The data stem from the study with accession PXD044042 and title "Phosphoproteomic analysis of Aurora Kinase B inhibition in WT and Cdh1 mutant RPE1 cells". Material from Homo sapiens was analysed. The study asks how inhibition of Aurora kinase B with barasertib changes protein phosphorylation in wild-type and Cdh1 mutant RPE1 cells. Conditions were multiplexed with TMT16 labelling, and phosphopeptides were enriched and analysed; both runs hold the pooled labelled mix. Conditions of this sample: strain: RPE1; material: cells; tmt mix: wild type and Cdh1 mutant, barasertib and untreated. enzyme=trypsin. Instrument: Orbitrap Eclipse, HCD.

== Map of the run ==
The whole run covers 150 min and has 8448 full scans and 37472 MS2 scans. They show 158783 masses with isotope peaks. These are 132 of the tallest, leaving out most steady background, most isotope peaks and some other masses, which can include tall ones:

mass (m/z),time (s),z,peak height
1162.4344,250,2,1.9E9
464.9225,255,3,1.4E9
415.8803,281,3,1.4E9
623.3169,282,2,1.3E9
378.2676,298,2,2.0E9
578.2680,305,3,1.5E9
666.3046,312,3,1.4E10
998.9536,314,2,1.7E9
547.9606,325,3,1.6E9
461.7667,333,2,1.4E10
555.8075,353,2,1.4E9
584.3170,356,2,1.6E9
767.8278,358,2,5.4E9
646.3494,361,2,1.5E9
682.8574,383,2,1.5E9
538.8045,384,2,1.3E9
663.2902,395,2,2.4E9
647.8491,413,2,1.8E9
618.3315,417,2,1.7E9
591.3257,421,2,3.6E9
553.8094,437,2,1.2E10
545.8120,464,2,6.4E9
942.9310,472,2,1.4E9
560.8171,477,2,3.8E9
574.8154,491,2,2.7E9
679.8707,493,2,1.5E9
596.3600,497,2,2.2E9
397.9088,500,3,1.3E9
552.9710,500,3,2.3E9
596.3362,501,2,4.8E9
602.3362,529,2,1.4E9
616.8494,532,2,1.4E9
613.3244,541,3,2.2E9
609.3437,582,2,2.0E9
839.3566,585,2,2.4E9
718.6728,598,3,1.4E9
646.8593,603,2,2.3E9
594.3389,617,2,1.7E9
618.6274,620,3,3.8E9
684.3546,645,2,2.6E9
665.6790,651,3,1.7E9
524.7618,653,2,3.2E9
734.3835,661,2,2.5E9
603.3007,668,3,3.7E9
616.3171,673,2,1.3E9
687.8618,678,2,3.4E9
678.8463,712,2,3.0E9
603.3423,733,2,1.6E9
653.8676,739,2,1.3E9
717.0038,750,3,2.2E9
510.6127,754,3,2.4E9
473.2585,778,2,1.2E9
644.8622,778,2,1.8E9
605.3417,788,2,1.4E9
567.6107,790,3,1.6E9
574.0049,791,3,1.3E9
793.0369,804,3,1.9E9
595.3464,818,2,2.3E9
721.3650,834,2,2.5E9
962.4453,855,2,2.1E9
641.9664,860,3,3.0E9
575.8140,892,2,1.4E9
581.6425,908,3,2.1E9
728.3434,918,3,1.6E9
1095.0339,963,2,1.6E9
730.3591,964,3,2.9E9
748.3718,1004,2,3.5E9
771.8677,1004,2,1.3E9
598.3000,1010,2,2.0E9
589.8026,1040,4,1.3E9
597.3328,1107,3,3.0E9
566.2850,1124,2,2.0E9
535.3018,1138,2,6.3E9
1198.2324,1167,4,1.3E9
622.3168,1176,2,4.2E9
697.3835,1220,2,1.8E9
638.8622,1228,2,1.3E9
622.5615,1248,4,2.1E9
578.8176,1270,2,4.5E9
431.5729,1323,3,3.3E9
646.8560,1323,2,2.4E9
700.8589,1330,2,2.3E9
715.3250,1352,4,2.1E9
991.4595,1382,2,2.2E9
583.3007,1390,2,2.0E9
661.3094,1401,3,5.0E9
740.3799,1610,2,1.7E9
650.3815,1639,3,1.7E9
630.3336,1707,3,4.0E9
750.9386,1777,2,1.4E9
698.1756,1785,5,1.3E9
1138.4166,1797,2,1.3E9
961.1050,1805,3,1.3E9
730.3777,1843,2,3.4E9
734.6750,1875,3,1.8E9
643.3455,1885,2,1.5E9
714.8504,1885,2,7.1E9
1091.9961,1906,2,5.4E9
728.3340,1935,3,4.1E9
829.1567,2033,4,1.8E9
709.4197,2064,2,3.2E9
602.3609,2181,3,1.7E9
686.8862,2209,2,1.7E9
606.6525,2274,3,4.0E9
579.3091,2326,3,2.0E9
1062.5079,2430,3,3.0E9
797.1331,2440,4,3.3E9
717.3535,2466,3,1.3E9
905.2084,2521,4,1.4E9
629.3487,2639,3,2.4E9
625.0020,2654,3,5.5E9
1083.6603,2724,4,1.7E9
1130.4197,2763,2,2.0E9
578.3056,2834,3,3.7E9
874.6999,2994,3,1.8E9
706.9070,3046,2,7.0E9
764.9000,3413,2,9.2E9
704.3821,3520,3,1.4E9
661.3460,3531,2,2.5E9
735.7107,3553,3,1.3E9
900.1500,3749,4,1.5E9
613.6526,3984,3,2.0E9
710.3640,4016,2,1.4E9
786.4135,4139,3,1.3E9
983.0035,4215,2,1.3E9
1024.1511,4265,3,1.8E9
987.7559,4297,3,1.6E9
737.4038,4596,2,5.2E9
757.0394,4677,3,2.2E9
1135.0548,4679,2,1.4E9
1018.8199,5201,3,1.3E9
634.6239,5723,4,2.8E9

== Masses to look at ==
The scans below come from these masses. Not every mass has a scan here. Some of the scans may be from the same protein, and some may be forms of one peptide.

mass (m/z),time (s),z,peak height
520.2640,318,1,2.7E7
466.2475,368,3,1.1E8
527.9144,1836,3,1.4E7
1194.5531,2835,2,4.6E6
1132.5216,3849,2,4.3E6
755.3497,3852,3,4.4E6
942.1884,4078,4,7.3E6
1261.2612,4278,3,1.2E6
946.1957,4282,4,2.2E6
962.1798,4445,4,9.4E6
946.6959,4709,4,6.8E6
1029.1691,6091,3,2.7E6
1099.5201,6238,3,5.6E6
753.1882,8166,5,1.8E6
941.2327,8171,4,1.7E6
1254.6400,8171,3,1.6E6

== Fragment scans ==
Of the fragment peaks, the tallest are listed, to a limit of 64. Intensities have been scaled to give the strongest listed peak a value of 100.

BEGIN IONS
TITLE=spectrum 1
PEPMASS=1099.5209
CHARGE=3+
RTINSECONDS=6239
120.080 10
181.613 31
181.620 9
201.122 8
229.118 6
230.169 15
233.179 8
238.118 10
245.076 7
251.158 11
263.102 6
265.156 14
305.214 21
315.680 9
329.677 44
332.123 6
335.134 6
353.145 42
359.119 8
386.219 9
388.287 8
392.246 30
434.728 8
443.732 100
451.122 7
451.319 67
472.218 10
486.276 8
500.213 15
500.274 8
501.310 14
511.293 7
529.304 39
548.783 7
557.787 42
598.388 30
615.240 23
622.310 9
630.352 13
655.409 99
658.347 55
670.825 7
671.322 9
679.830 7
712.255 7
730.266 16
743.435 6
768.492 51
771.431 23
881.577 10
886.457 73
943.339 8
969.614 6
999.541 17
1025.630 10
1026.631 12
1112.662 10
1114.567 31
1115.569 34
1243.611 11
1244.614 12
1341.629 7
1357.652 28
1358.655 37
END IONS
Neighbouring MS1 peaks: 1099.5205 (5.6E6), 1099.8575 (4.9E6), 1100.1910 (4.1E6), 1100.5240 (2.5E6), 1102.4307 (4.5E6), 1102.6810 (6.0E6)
Suggested sequence: (+304.21)-SHELDIDENPAS(+79.97)DFDDSGSLLGFK(+304.21) [highly likely, 95%] or (+304.21)-SHELDIDENPASDFDDS(+79.97)GSLLGFK(+304.21) [less likely, 5%]
Positional isomers that this scan does not fully resolve.
Source protein: Trimethylguanosine synthase (TGS1, Q96RS0)
Annotated peaks, assuming the first: 443.732 -> b5^2 | 655.409 -> y3 | 886.457 -> b5 | 451.319 -> y1 | 658.347 -> b3 | 768.492 -> y4 | 329.677 -> b3^2 | 557.787 -> b7^2 | 529.304 -> b2 | 1358.655 -> b9 M+1 | 1115.569 -> b7 M+1 | 1114.567 -> b7 | 392.246 -> b1 | 598.388 -> y2 | 1357.652 -> b9 | 771.431 -> b4 | 305.214 -> tag ion | 999.541 -> b6 | 501.310 -> a2 | 265.156 -> b2^2 | 630.352 -> a3 | 1244.614 -> b8 M+1 | 1026.631 -> y7 M+1 | 1243.611 -> b8 | 1025.630 -> y7 | 881.577 -> y5 | 1112.662 -> y8 | 120.080 -> imm. F | 622.310 -> b8^2 | 386.219 -> b4^2 | 359.119 -> internal-DEN | 434.728 -> b5-H2O^2 | 201.122 -> internal-SL | 500.274 -> b6^2 | 511.293 -> b2-H2O | 245.076 -> internal-DE | 451.122 -> internal-PAS(+79.97)D | 548.783 -> b7-H2O^2 | 229.118 -> internal-LD | 263.102 -> internal-DF | 743.435 -> a4

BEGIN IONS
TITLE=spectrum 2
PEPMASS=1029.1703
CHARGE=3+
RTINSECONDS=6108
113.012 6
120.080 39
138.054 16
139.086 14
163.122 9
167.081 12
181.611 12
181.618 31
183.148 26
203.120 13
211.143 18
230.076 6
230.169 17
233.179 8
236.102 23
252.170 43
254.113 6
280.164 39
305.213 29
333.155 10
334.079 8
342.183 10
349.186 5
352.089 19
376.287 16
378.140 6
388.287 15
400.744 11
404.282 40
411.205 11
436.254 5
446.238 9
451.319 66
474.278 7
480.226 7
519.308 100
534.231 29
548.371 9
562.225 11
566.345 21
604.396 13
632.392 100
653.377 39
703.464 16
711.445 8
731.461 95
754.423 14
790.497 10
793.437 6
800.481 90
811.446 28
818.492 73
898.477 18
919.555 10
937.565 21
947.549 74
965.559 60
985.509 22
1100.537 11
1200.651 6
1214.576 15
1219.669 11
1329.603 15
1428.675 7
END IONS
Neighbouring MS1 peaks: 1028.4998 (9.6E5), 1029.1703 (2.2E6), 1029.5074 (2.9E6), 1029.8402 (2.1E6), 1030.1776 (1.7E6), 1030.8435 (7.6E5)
Suggested sequence: (+304.21)-VDLVSFPSS(+79.97)PIMVDNDSSGTSDK(+304.21) [highly likely, 85%] or (+304.21)-VDLVSFPS(+79.97)SPIMVDNDSSGTSDK(+304.21) [less likely, 15%]
Positional isomers that this scan does not fully resolve.
Source protein: Trimethylguanosine synthase (TGS1, Q96RS0)
Annotated peaks, assuming the first: 632.392 -> b3 | 519.308 -> b2 | 731.461 -> b4 | 800.481 -> b5-H2O | 947.549 -> b6-H2O | 818.492 -> b5 | 451.319 -> y1 | 965.559 -> b6 | 404.282 -> b1 | 120.080 -> imm. F | 653.377 -> y3 | 305.213 -> tag ion | 811.446 -> y5 | 183.148 -> internal-PI-CO | 985.509 -> y7 | 566.345 -> y2 | 937.565 -> a6 | 352.089 -> internal-PSS(+79.97) | 211.143 -> internal-PI | 898.477 -> y6 | 376.287 -> a1 | 703.464 -> a4 | 1329.603 -> y10 | 1214.576 -> y9 | 754.423 -> y4 | 604.396 -> a3 | 1100.537 -> y8 | 562.225 -> internal-PSS(+79.97)PI | 790.497 -> a5 | 342.183 -> internal-PIM | 334.079 -> internal-PSS(+79.97)-H2O | 1428.675 -> y11 | 378.140 -> internal-S(+79.97)PI | 793.437 -> y5-H2O | 230.076 -> internal-DN

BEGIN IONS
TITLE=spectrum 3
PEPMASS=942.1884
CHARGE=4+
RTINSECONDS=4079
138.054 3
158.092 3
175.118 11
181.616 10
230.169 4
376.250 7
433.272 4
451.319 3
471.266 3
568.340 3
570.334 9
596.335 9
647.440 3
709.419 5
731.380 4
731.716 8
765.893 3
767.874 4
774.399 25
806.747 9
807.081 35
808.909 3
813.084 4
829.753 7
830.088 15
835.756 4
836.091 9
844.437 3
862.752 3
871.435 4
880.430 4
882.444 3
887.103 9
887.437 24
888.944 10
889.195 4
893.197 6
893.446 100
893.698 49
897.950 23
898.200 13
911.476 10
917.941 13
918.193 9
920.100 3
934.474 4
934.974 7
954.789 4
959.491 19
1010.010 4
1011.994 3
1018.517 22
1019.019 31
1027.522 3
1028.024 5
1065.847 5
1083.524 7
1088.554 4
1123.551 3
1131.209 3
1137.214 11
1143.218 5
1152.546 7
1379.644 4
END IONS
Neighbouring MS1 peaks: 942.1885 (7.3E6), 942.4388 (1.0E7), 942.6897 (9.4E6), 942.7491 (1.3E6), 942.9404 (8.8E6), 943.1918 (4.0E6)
Suggested sequence: (+304.21)-AGYLSDGDS(+79.97)PERPAGPPS(+79.97)PTSFRPYEVGPAAR [highly likely, 95%]
Source protein: Rho GTPase-activating protein SYDE1 (SYDE1, Q6ZW31)
Annotated peaks: 1019.019 -> y20-H3PO4^2 M+1 | 774.399 -> y14^2 | 1018.517 -> y20-H3PO4^2 | 959.491 -> y9 | 175.118 -> y1 | 911.476 -> b6 | 596.335 -> b3 | 570.334 -> y6 | 376.250 -> b1 | 1152.546 -> b9-H3PO4 | 1083.524 -> b8 | 934.974 -> y18-H3PO4^2 M+1 | 709.419 -> b4 | 767.874 -> b12-H3PO4^2 | 934.474 -> y18-H3PO4^2 | 880.430 -> b15-H3PO4^2 | 433.272 -> b2 | 765.893 -> y14-NH3^2 | 471.266 -> y5 | 158.092 -> y1-NH3 | 568.340 -> a3 | 808.909 -> y15-H3PO4^2

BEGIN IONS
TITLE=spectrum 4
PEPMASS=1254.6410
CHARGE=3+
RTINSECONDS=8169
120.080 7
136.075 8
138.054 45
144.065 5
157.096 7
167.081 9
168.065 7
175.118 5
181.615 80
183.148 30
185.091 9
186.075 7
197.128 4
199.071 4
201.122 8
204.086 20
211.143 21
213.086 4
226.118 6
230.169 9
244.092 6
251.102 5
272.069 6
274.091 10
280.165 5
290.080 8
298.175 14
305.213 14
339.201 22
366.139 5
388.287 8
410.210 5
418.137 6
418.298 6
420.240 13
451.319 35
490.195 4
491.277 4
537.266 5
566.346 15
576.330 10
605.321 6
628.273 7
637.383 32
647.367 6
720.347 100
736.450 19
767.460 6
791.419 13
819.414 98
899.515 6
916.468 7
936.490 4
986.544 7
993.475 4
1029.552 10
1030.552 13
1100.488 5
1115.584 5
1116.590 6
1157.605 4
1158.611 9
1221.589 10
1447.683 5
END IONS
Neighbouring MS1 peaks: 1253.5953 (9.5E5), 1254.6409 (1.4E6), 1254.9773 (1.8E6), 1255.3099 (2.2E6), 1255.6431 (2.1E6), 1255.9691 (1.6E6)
Suggested sequence: (+304.21)-DANDVPIQC(+57.02)EISPLISYAGEGLESYVADK(+304.21) [almost certain, 99%]
Source protein: UDP-N-acetylhexosamine pyrophosphorylase (UAP1, Q16222)
Annotated peaks: 720.347 -> b4 | 819.414 -> b5 | 451.319 -> y1 | 637.383 -> y3 | 183.148 -> internal-PI-CO | 339.201 -> internal-PIQ | 211.143 -> internal-PI | 736.450 -> y4 | 566.346 -> y2 | 298.175 -> internal-ISP | 305.213 -> tag ion | 420.240 -> b1 | 791.419 -> a5 | 1030.552 -> b7 M+1 | 1029.552 -> b7 | 185.091 -> internal-SP | 1158.611 -> y19^2 | 167.081 -> internal-SP-H2O | 290.080 -> internal-C(+57.02)E | 136.075 -> imm. Y | 201.122 -> internal-IS | 986.544 -> y6 | 157.096 -> internal-SP-CO | 628.273 -> internal-PIQC(+57.02)E | 916.468 -> b6 | 418.137 -> internal-QC(+57.02)E | 1116.590 -> y7 M+1 | 244.092 -> internal-GEG | 899.515 -> y5 | 605.321 -> b3 | 272.069 -> internal-C(+57.02)E-H2O | 251.102 -> internal-SY | 1115.584 -> y7 | 280.165 -> internal-ISP-H2O | 1157.605 -> b8 | 197.128 -> internal-VP | 491.277 -> b2 | 490.195 -> internal-C(+57.02)EIS

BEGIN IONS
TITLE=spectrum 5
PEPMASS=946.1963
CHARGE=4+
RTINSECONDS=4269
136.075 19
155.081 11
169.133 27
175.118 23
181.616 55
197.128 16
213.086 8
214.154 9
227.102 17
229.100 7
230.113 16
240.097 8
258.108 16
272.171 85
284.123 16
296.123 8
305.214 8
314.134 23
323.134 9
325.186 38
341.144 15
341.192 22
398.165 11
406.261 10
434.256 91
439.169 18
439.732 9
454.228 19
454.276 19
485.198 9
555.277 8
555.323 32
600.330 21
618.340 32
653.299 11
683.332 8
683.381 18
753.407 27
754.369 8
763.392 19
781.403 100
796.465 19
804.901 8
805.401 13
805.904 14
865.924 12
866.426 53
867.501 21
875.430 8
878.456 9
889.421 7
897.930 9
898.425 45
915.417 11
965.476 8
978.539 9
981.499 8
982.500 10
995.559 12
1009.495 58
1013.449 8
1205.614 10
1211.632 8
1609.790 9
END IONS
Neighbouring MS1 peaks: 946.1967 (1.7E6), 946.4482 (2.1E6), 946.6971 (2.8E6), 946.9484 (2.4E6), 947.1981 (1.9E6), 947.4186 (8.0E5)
Suggested sequence: (+304.21)-EPSYPMPVQETQAPESPGENSEQALQTLS(+79.97)PR [almost certain, 99%]
Source protein: Mitochondrial antiviral-signaling protein (MAVS, Q7Z434)
Annotated peaks: 781.403 -> b4 | 434.256 -> b1 | 272.171 -> y2 | 1009.495 -> b6 | 325.186 -> internal-PVQ | 618.340 -> b3 | 555.323 -> y5-H3PO4 | 169.133 -> internal-PV-CO | 753.407 -> a4 | 314.134 -> internal-PES | 175.118 -> y1 | 341.192 -> y3-H3PO4 | 600.330 -> b3-H2O | 867.501 -> y8-H3PO4 | 454.228 -> internal-PVQE | 454.276 -> y4-H3PO4 | 796.465 -> y7-H3PO4 | 763.392 -> b4-H2O | 136.075 -> imm. Y | 439.169 -> y3 | 683.381 -> y6-H3PO4 | 227.102 -> internal-PE | 258.108 -> internal-QE | 197.128 -> internal-PV | 230.113 -> internal-TQ | 284.123 -> internal-PGE | 805.904 -> y15-H3PO4^2 M+2 | 805.401 -> y15-H3PO4^2 M+1 | 995.559 -> y9-H3PO4 | 398.165 -> internal-PGEN | 653.299 -> y5 | 155.081 -> internal-PG | 1205.614 -> b8 | 982.500 -> a6 M+1 | 406.261 -> a1 | 485.198 -> internal-PGENS | 878.456 -> b5 | 683.332 -> internal-PVQETQ | 240.097 -> internal-QE-H2O | 981.499 -> a6 | 305.214 -> tag ion | 804.901 -> y15-H3PO4^2 | 965.476 -> y8 | 1211.632 -> y11-H3PO4 | 555.277 -> internal-PVQET | 296.123 -> internal-PES-H2O | 229.100 -> internal-PM

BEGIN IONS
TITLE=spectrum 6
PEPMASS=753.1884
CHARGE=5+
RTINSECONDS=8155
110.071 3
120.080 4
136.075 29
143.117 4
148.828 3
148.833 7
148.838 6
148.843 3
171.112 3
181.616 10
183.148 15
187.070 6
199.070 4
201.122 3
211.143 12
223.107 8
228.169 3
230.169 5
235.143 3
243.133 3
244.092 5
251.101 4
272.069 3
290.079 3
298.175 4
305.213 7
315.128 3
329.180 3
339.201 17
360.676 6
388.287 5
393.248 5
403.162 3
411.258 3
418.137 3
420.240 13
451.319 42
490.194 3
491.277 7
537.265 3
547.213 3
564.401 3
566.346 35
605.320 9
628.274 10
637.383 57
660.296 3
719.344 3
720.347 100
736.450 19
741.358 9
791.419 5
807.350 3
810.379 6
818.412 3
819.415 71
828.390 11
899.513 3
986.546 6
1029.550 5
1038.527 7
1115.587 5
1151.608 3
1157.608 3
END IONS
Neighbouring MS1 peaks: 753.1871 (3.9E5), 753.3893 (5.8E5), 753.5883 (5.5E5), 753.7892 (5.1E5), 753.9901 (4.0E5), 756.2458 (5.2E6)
Same neutral mass as scan 4, at another charge and at about the same time. Recurring here: that scan's b8, y1, y2, y3, y4, y5, y6 and y7.
Suggested sequence: (+304.21)-DANDVPIQC(+57.02)EISPLISYAGEGLESYVADK(+304.21) [almost certain, 99%]
Source protein: UDP-N-acetylhexosamine pyrophosphorylase (UAP1, Q16222)
Annotated peaks: 720.347 -> b4 | 819.415 -> b5 | 637.383 -> y3 | 451.319 -> y1 | 566.346 -> y2 | 136.075 -> imm. Y | 736.450 -> y4 | 339.201 -> internal-PIQ | 183.148 -> internal-PI-CO | 420.240 -> b1 | 211.143 -> internal-PI | 628.274 -> internal-PIQC(+57.02)E | 741.358 -> internal-PIQC(+57.02)EI | 605.320 -> b3 | 223.107 -> internal-SY-CO | 491.277 -> b2 | 305.213 -> tag ion | 986.546 -> y6 | 187.070 -> internal-GE | 1029.550 -> b7 | 244.092 -> internal-GEG | 791.419 -> a5 | 1115.587 -> y7 | 298.175 -> internal-ISP | 251.101 -> internal-SY | 143.117 -> internal-GL-CO | 899.513 -> y5 | 1157.608 -> b8 | 411.258 -> internal-ISPL | 243.133 -> internal-EI | 290.079 -> internal-C(+57.02)E | 403.162 -> internal-C(+57.02)EI | 171.112 -> internal-GL | 490.194 -> internal-C(+57.02)EIS | 418.137 -> internal-QC(+57.02)E | 201.122 -> internal-IS | 272.069 -> internal-C(+57.02)E-H2O | 315.128 -> internal-AGEG

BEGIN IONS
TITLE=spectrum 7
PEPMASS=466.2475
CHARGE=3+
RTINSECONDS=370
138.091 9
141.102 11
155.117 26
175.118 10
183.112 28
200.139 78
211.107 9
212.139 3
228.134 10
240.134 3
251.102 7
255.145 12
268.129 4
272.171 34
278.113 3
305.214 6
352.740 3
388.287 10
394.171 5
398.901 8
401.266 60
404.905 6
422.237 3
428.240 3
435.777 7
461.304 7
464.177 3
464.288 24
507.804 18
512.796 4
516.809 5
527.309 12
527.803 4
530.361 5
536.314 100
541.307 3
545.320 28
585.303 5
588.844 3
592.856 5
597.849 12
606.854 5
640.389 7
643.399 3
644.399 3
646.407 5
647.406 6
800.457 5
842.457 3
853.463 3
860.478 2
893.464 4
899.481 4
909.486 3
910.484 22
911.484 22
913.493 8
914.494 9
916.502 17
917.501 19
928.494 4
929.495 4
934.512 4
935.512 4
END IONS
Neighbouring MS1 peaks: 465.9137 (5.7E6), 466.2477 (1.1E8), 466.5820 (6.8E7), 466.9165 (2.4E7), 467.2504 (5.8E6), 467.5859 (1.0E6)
Suggested sequence: unidentified

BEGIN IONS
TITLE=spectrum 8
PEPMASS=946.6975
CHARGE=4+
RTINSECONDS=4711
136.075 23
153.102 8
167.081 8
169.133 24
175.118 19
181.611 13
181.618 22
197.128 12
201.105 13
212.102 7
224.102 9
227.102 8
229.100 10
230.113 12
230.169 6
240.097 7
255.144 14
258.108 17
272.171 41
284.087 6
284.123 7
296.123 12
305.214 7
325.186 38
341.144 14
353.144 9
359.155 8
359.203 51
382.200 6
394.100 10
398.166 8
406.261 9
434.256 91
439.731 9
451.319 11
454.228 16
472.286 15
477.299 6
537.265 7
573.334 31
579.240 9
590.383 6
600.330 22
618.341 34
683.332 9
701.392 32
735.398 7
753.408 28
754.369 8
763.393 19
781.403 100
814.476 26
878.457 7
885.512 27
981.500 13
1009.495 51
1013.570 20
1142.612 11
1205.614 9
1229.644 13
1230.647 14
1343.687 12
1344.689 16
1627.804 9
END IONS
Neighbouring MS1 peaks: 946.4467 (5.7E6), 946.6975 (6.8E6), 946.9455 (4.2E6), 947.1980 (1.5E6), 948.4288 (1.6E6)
Suggested sequence: (+304.21)-EPSYPMPVQETQAPES(+79.97)PGENSEQALQTLSPR as its M+2 isotope [more likely than not, 80%] or (+304.21)-EPSYPMPVQET(+79.97)QAPESPGENSEQALQTLSPR as its M+2 isotope [less likely, 15%]
Positional isomers that this scan does not fully resolve.
Source protein: Mitochondrial antiviral-signaling protein (MAVS, Q7Z434)
Annotated peaks, assuming the first: 781.403 -> b4 | 434.256 -> b1 | 1009.495 -> b6 | 359.203 -> y3 | 272.171 -> y2 | 325.186 -> internal-PVQ | 618.341 -> b3 | 701.392 -> y6 | 573.334 -> y5 | 753.408 -> a4 | 885.512 -> y8 | 814.476 -> y7 | 169.133 -> internal-PV-CO | 136.075 -> imm. Y | 600.330 -> b3-H2O | 1013.570 -> y9 | 763.393 -> b4-H2O | 175.118 -> y1 | 258.108 -> internal-QE | 454.228 -> internal-PVQE | 1344.689 -> y12 M+1 | 472.286 -> y4 | 341.144 -> internal-QET-H2O | 255.144 -> y2-NH3 | 1230.647 -> y11 M+1 | 981.500 -> a6 | 1229.644 -> y11 | 201.105 -> internal-PM-CO | 197.128 -> internal-PV | 1343.687 -> y12 | 230.113 -> internal-TQ | 1142.612 -> y10 | 229.100 -> internal-PM | 394.100 -> internal-PES(+79.97) | 406.261 -> a1 | 1205.614 -> b8 | 683.332 -> internal-PVQETQ | 359.155 -> internal-QET | 398.166 -> internal-PGEN | 227.102 -> internal-PE | 212.102 -> internal-TQ-H2O | 284.123 -> internal-PGE | 305.214 -> tag ion | 878.457 -> b5 | 240.097 -> internal-QE-H2O

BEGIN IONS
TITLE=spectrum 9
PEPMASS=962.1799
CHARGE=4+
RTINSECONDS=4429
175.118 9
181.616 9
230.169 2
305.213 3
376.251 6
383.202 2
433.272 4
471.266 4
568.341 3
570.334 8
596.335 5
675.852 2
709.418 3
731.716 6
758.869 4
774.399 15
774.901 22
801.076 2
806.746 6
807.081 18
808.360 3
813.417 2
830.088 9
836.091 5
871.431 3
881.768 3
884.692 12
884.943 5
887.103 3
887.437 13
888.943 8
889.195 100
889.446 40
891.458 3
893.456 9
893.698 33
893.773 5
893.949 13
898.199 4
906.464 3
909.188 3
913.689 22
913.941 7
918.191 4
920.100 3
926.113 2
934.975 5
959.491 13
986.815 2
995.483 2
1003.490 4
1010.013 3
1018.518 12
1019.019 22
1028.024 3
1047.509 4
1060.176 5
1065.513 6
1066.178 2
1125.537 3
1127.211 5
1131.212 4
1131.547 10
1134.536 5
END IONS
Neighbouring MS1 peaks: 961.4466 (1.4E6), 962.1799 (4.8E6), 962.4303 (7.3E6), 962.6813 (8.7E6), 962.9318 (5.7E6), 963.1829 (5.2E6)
Against scan 3, this peptide measures about 79.97 Da heavier. Recurring here: scan 3's b2, b3, b4, y1, y5, y6, y9 and y14^2.
Suggested sequence: (+304.21)-AGYLS(+79.97)DGDS(+79.97)PERPAGPPS(+79.97)PTSFRPYEVGPAAR [highly likely, 85%]
Source protein: Rho GTPase-activating protein SYDE1 (SYDE1, Q6ZW31)
Annotated peaks: 774.901 -> y14^2 M+1 | 1019.019 -> y20-H3PO4^2 M+1 | 774.399 -> y14^2 | 959.491 -> y9 | 1018.518 -> y20-H3PO4^2 | 175.118 -> y1 | 570.334 -> y6 | 1065.513 -> b8-H3PO4 | 376.251 -> b1 | 596.335 -> b3 | 433.272 -> b2 | 471.266 -> y5 | 709.418 -> b4 | 305.213 -> tag ion | 568.341 -> a3

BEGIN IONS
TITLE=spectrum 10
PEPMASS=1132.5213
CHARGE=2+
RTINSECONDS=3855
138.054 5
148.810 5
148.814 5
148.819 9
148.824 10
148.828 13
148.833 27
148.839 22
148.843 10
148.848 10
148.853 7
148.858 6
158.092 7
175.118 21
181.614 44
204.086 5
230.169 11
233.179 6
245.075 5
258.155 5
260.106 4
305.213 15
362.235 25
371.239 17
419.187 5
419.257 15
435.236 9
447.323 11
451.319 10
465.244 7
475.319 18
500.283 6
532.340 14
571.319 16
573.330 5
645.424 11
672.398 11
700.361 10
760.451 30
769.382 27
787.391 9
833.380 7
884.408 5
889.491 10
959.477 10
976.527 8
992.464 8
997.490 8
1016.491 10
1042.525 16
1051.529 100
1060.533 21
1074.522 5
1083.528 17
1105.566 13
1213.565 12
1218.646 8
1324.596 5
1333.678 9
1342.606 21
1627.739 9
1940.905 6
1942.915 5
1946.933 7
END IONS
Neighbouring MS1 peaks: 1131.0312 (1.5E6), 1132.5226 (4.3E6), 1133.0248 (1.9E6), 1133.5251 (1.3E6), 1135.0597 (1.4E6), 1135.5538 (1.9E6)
Suggested sequence: (+304.21)-GIGLDESELDS(+79.97)EAELM(+15.99)R [almost certain, 99%]
Source protein: Trimethylguanosine synthase (TGS1, Q96RS0)
Annotated peaks: 760.451 -> b5 | 362.235 -> b1 | 175.118 -> y1 | 475.319 -> b2 | 1083.528 -> precursor-H3PO4^2 | 371.239 -> y3-CH4SO | 571.319 -> y5-CH4SO | 305.213 -> tag ion | 532.340 -> b3 | 1105.566 -> b8 | 645.424 -> b4 | 447.323 -> a2 | 700.361 -> y6-CH4SO | 889.491 -> b6 | 1333.678 -> b10 | 435.236 -> y3 | 1218.646 -> b9 | 976.527 -> b7 | 158.092 -> y1-NH3 | 833.380 -> y7-H3PO4 | 500.283 -> y4-CH4SO | 258.155 -> y2-CH4SO

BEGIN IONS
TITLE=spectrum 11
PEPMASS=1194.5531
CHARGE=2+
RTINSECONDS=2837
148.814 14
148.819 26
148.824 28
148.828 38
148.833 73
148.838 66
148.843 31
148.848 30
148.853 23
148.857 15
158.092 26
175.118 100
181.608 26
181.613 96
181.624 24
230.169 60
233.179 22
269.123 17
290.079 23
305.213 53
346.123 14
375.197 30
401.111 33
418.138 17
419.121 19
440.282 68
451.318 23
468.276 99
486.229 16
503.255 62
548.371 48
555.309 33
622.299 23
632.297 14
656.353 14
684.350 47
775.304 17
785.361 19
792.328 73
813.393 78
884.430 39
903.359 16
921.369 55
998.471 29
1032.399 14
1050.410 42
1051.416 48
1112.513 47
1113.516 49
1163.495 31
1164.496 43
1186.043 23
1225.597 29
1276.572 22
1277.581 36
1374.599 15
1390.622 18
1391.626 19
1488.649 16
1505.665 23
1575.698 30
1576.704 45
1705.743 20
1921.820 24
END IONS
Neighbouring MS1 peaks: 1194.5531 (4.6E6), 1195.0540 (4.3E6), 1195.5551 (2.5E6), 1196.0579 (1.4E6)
Suggested sequence: (+304.21)-YSEEANNLIEEC(+57.02)EQAER [almost certain, 99%]
Source protein: ERO1-like protein alpha (ERO1A, Q96HE7)
Annotated peaks: 175.118 -> y1 | 468.276 -> b1 | 813.393 -> b4 | 792.328 -> y6 | 440.282 -> a1 | 503.255 -> y4 | 921.369 -> y7 | 305.213 -> tag ion | 1113.516 -> b7 M+1 | 1051.416 -> y8 M+1 | 684.350 -> b3 | 1112.513 -> b7 | 1576.704 -> y13 M+1 | 1164.496 -> y9 M+1 | 1050.410 -> y8 | 884.430 -> b5 | 555.309 -> b2 | 401.111 -> internal-EEC(+57.02)-H2O | 1163.495 -> y9 | 375.197 -> y3 | 1575.698 -> y13 | 1225.597 -> b8 | 998.471 -> b6 | 158.092 -> y1-NH3 | 1186.043 -> precursor-NH3^2 | 290.079 -> internal-EC(+57.02) | 1276.572 -> y10 | 419.121 -> internal-EEC(+57.02) | 1391.626 -> y11 M+1 | 1390.622 -> y11 | 775.304 -> y6-NH3 | 418.138 -> internal-C(+57.02)EQ | 486.229 -> y4-NH3 | 903.359 -> y7-H2O | 632.297 -> y5 | 656.353 -> a3 | 346.123 -> internal-SEE | 1032.399 -> y8-H2O

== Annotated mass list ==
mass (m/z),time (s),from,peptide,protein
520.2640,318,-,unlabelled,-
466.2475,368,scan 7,unlabelled,-
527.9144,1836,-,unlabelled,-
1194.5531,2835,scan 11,(+304.21)-YSEEANNLIEEC(+57.02)EQAER,ERO1A
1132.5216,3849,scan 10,(+304.21)-GIGLDESELDS(+79.97)EAELM(+15.99)R,TGS1
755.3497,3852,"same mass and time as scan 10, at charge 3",(+304.21)-GIGLDESELDS(+79.97)EAELM(+15.99)R,TGS1
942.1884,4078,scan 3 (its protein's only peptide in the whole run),(+304.21)-AGYLSDGDS(+79.97)PERPAGPPS(+79.97)PTSFRPYEVGPAAR,SYDE1 (rests on one peptide)
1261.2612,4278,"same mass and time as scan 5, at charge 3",(+304.21)-EPSYPMPVQETQAPESPGENSEQALQTLS(+79.97)PR,MAVS
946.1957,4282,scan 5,(+304.21)-EPSYPMPVQETQAPESPGENSEQALQTLS(+79.97)PR,MAVS
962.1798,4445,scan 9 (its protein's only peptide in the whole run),(+304.21)-AGYLS(+79.97)DGDS(+79.97)PERPAGPPS(+79.97)PTSFRPYEVGPAAR,SYDE1 (rests on one peptide)
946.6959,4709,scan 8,(+304.21)-EPSYPMPVQETQAPES(+79.97)PGENSEQALQTLSPR as its M+2 isotope (site uncertain),MAVS
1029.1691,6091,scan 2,(+304.21)-VDLVSFPSS(+79.97)PIMVDNDSSGTSDK(+304.21) (site uncertain),TGS1
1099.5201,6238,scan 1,(+304.21)-SHELDIDENPAS(+79.97)DFDDSGSLLGFK(+304.21) (site uncertain),TGS1
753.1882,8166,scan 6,(+304.21)-DANDVPIQC(+57.02)EISPLISYAGEGLESYVADK(+304.21),UAP1
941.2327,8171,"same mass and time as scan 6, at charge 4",(+304.21)-DANDVPIQC(+57.02)EISPLISYAGEGLESYVADK(+304.21),UAP1
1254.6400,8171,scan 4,(+304.21)-DANDVPIQC(+57.02)EISPLISYAGEGLESYVADK(+304.21),UAP1

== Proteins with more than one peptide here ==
- Scans 1, 2 and 10: 3 peptides of Trimethylguanosine synthase (TGS1, Q96RS0). These scans cover residues 79-95, 290-312 and 427-450 of its 853 residues.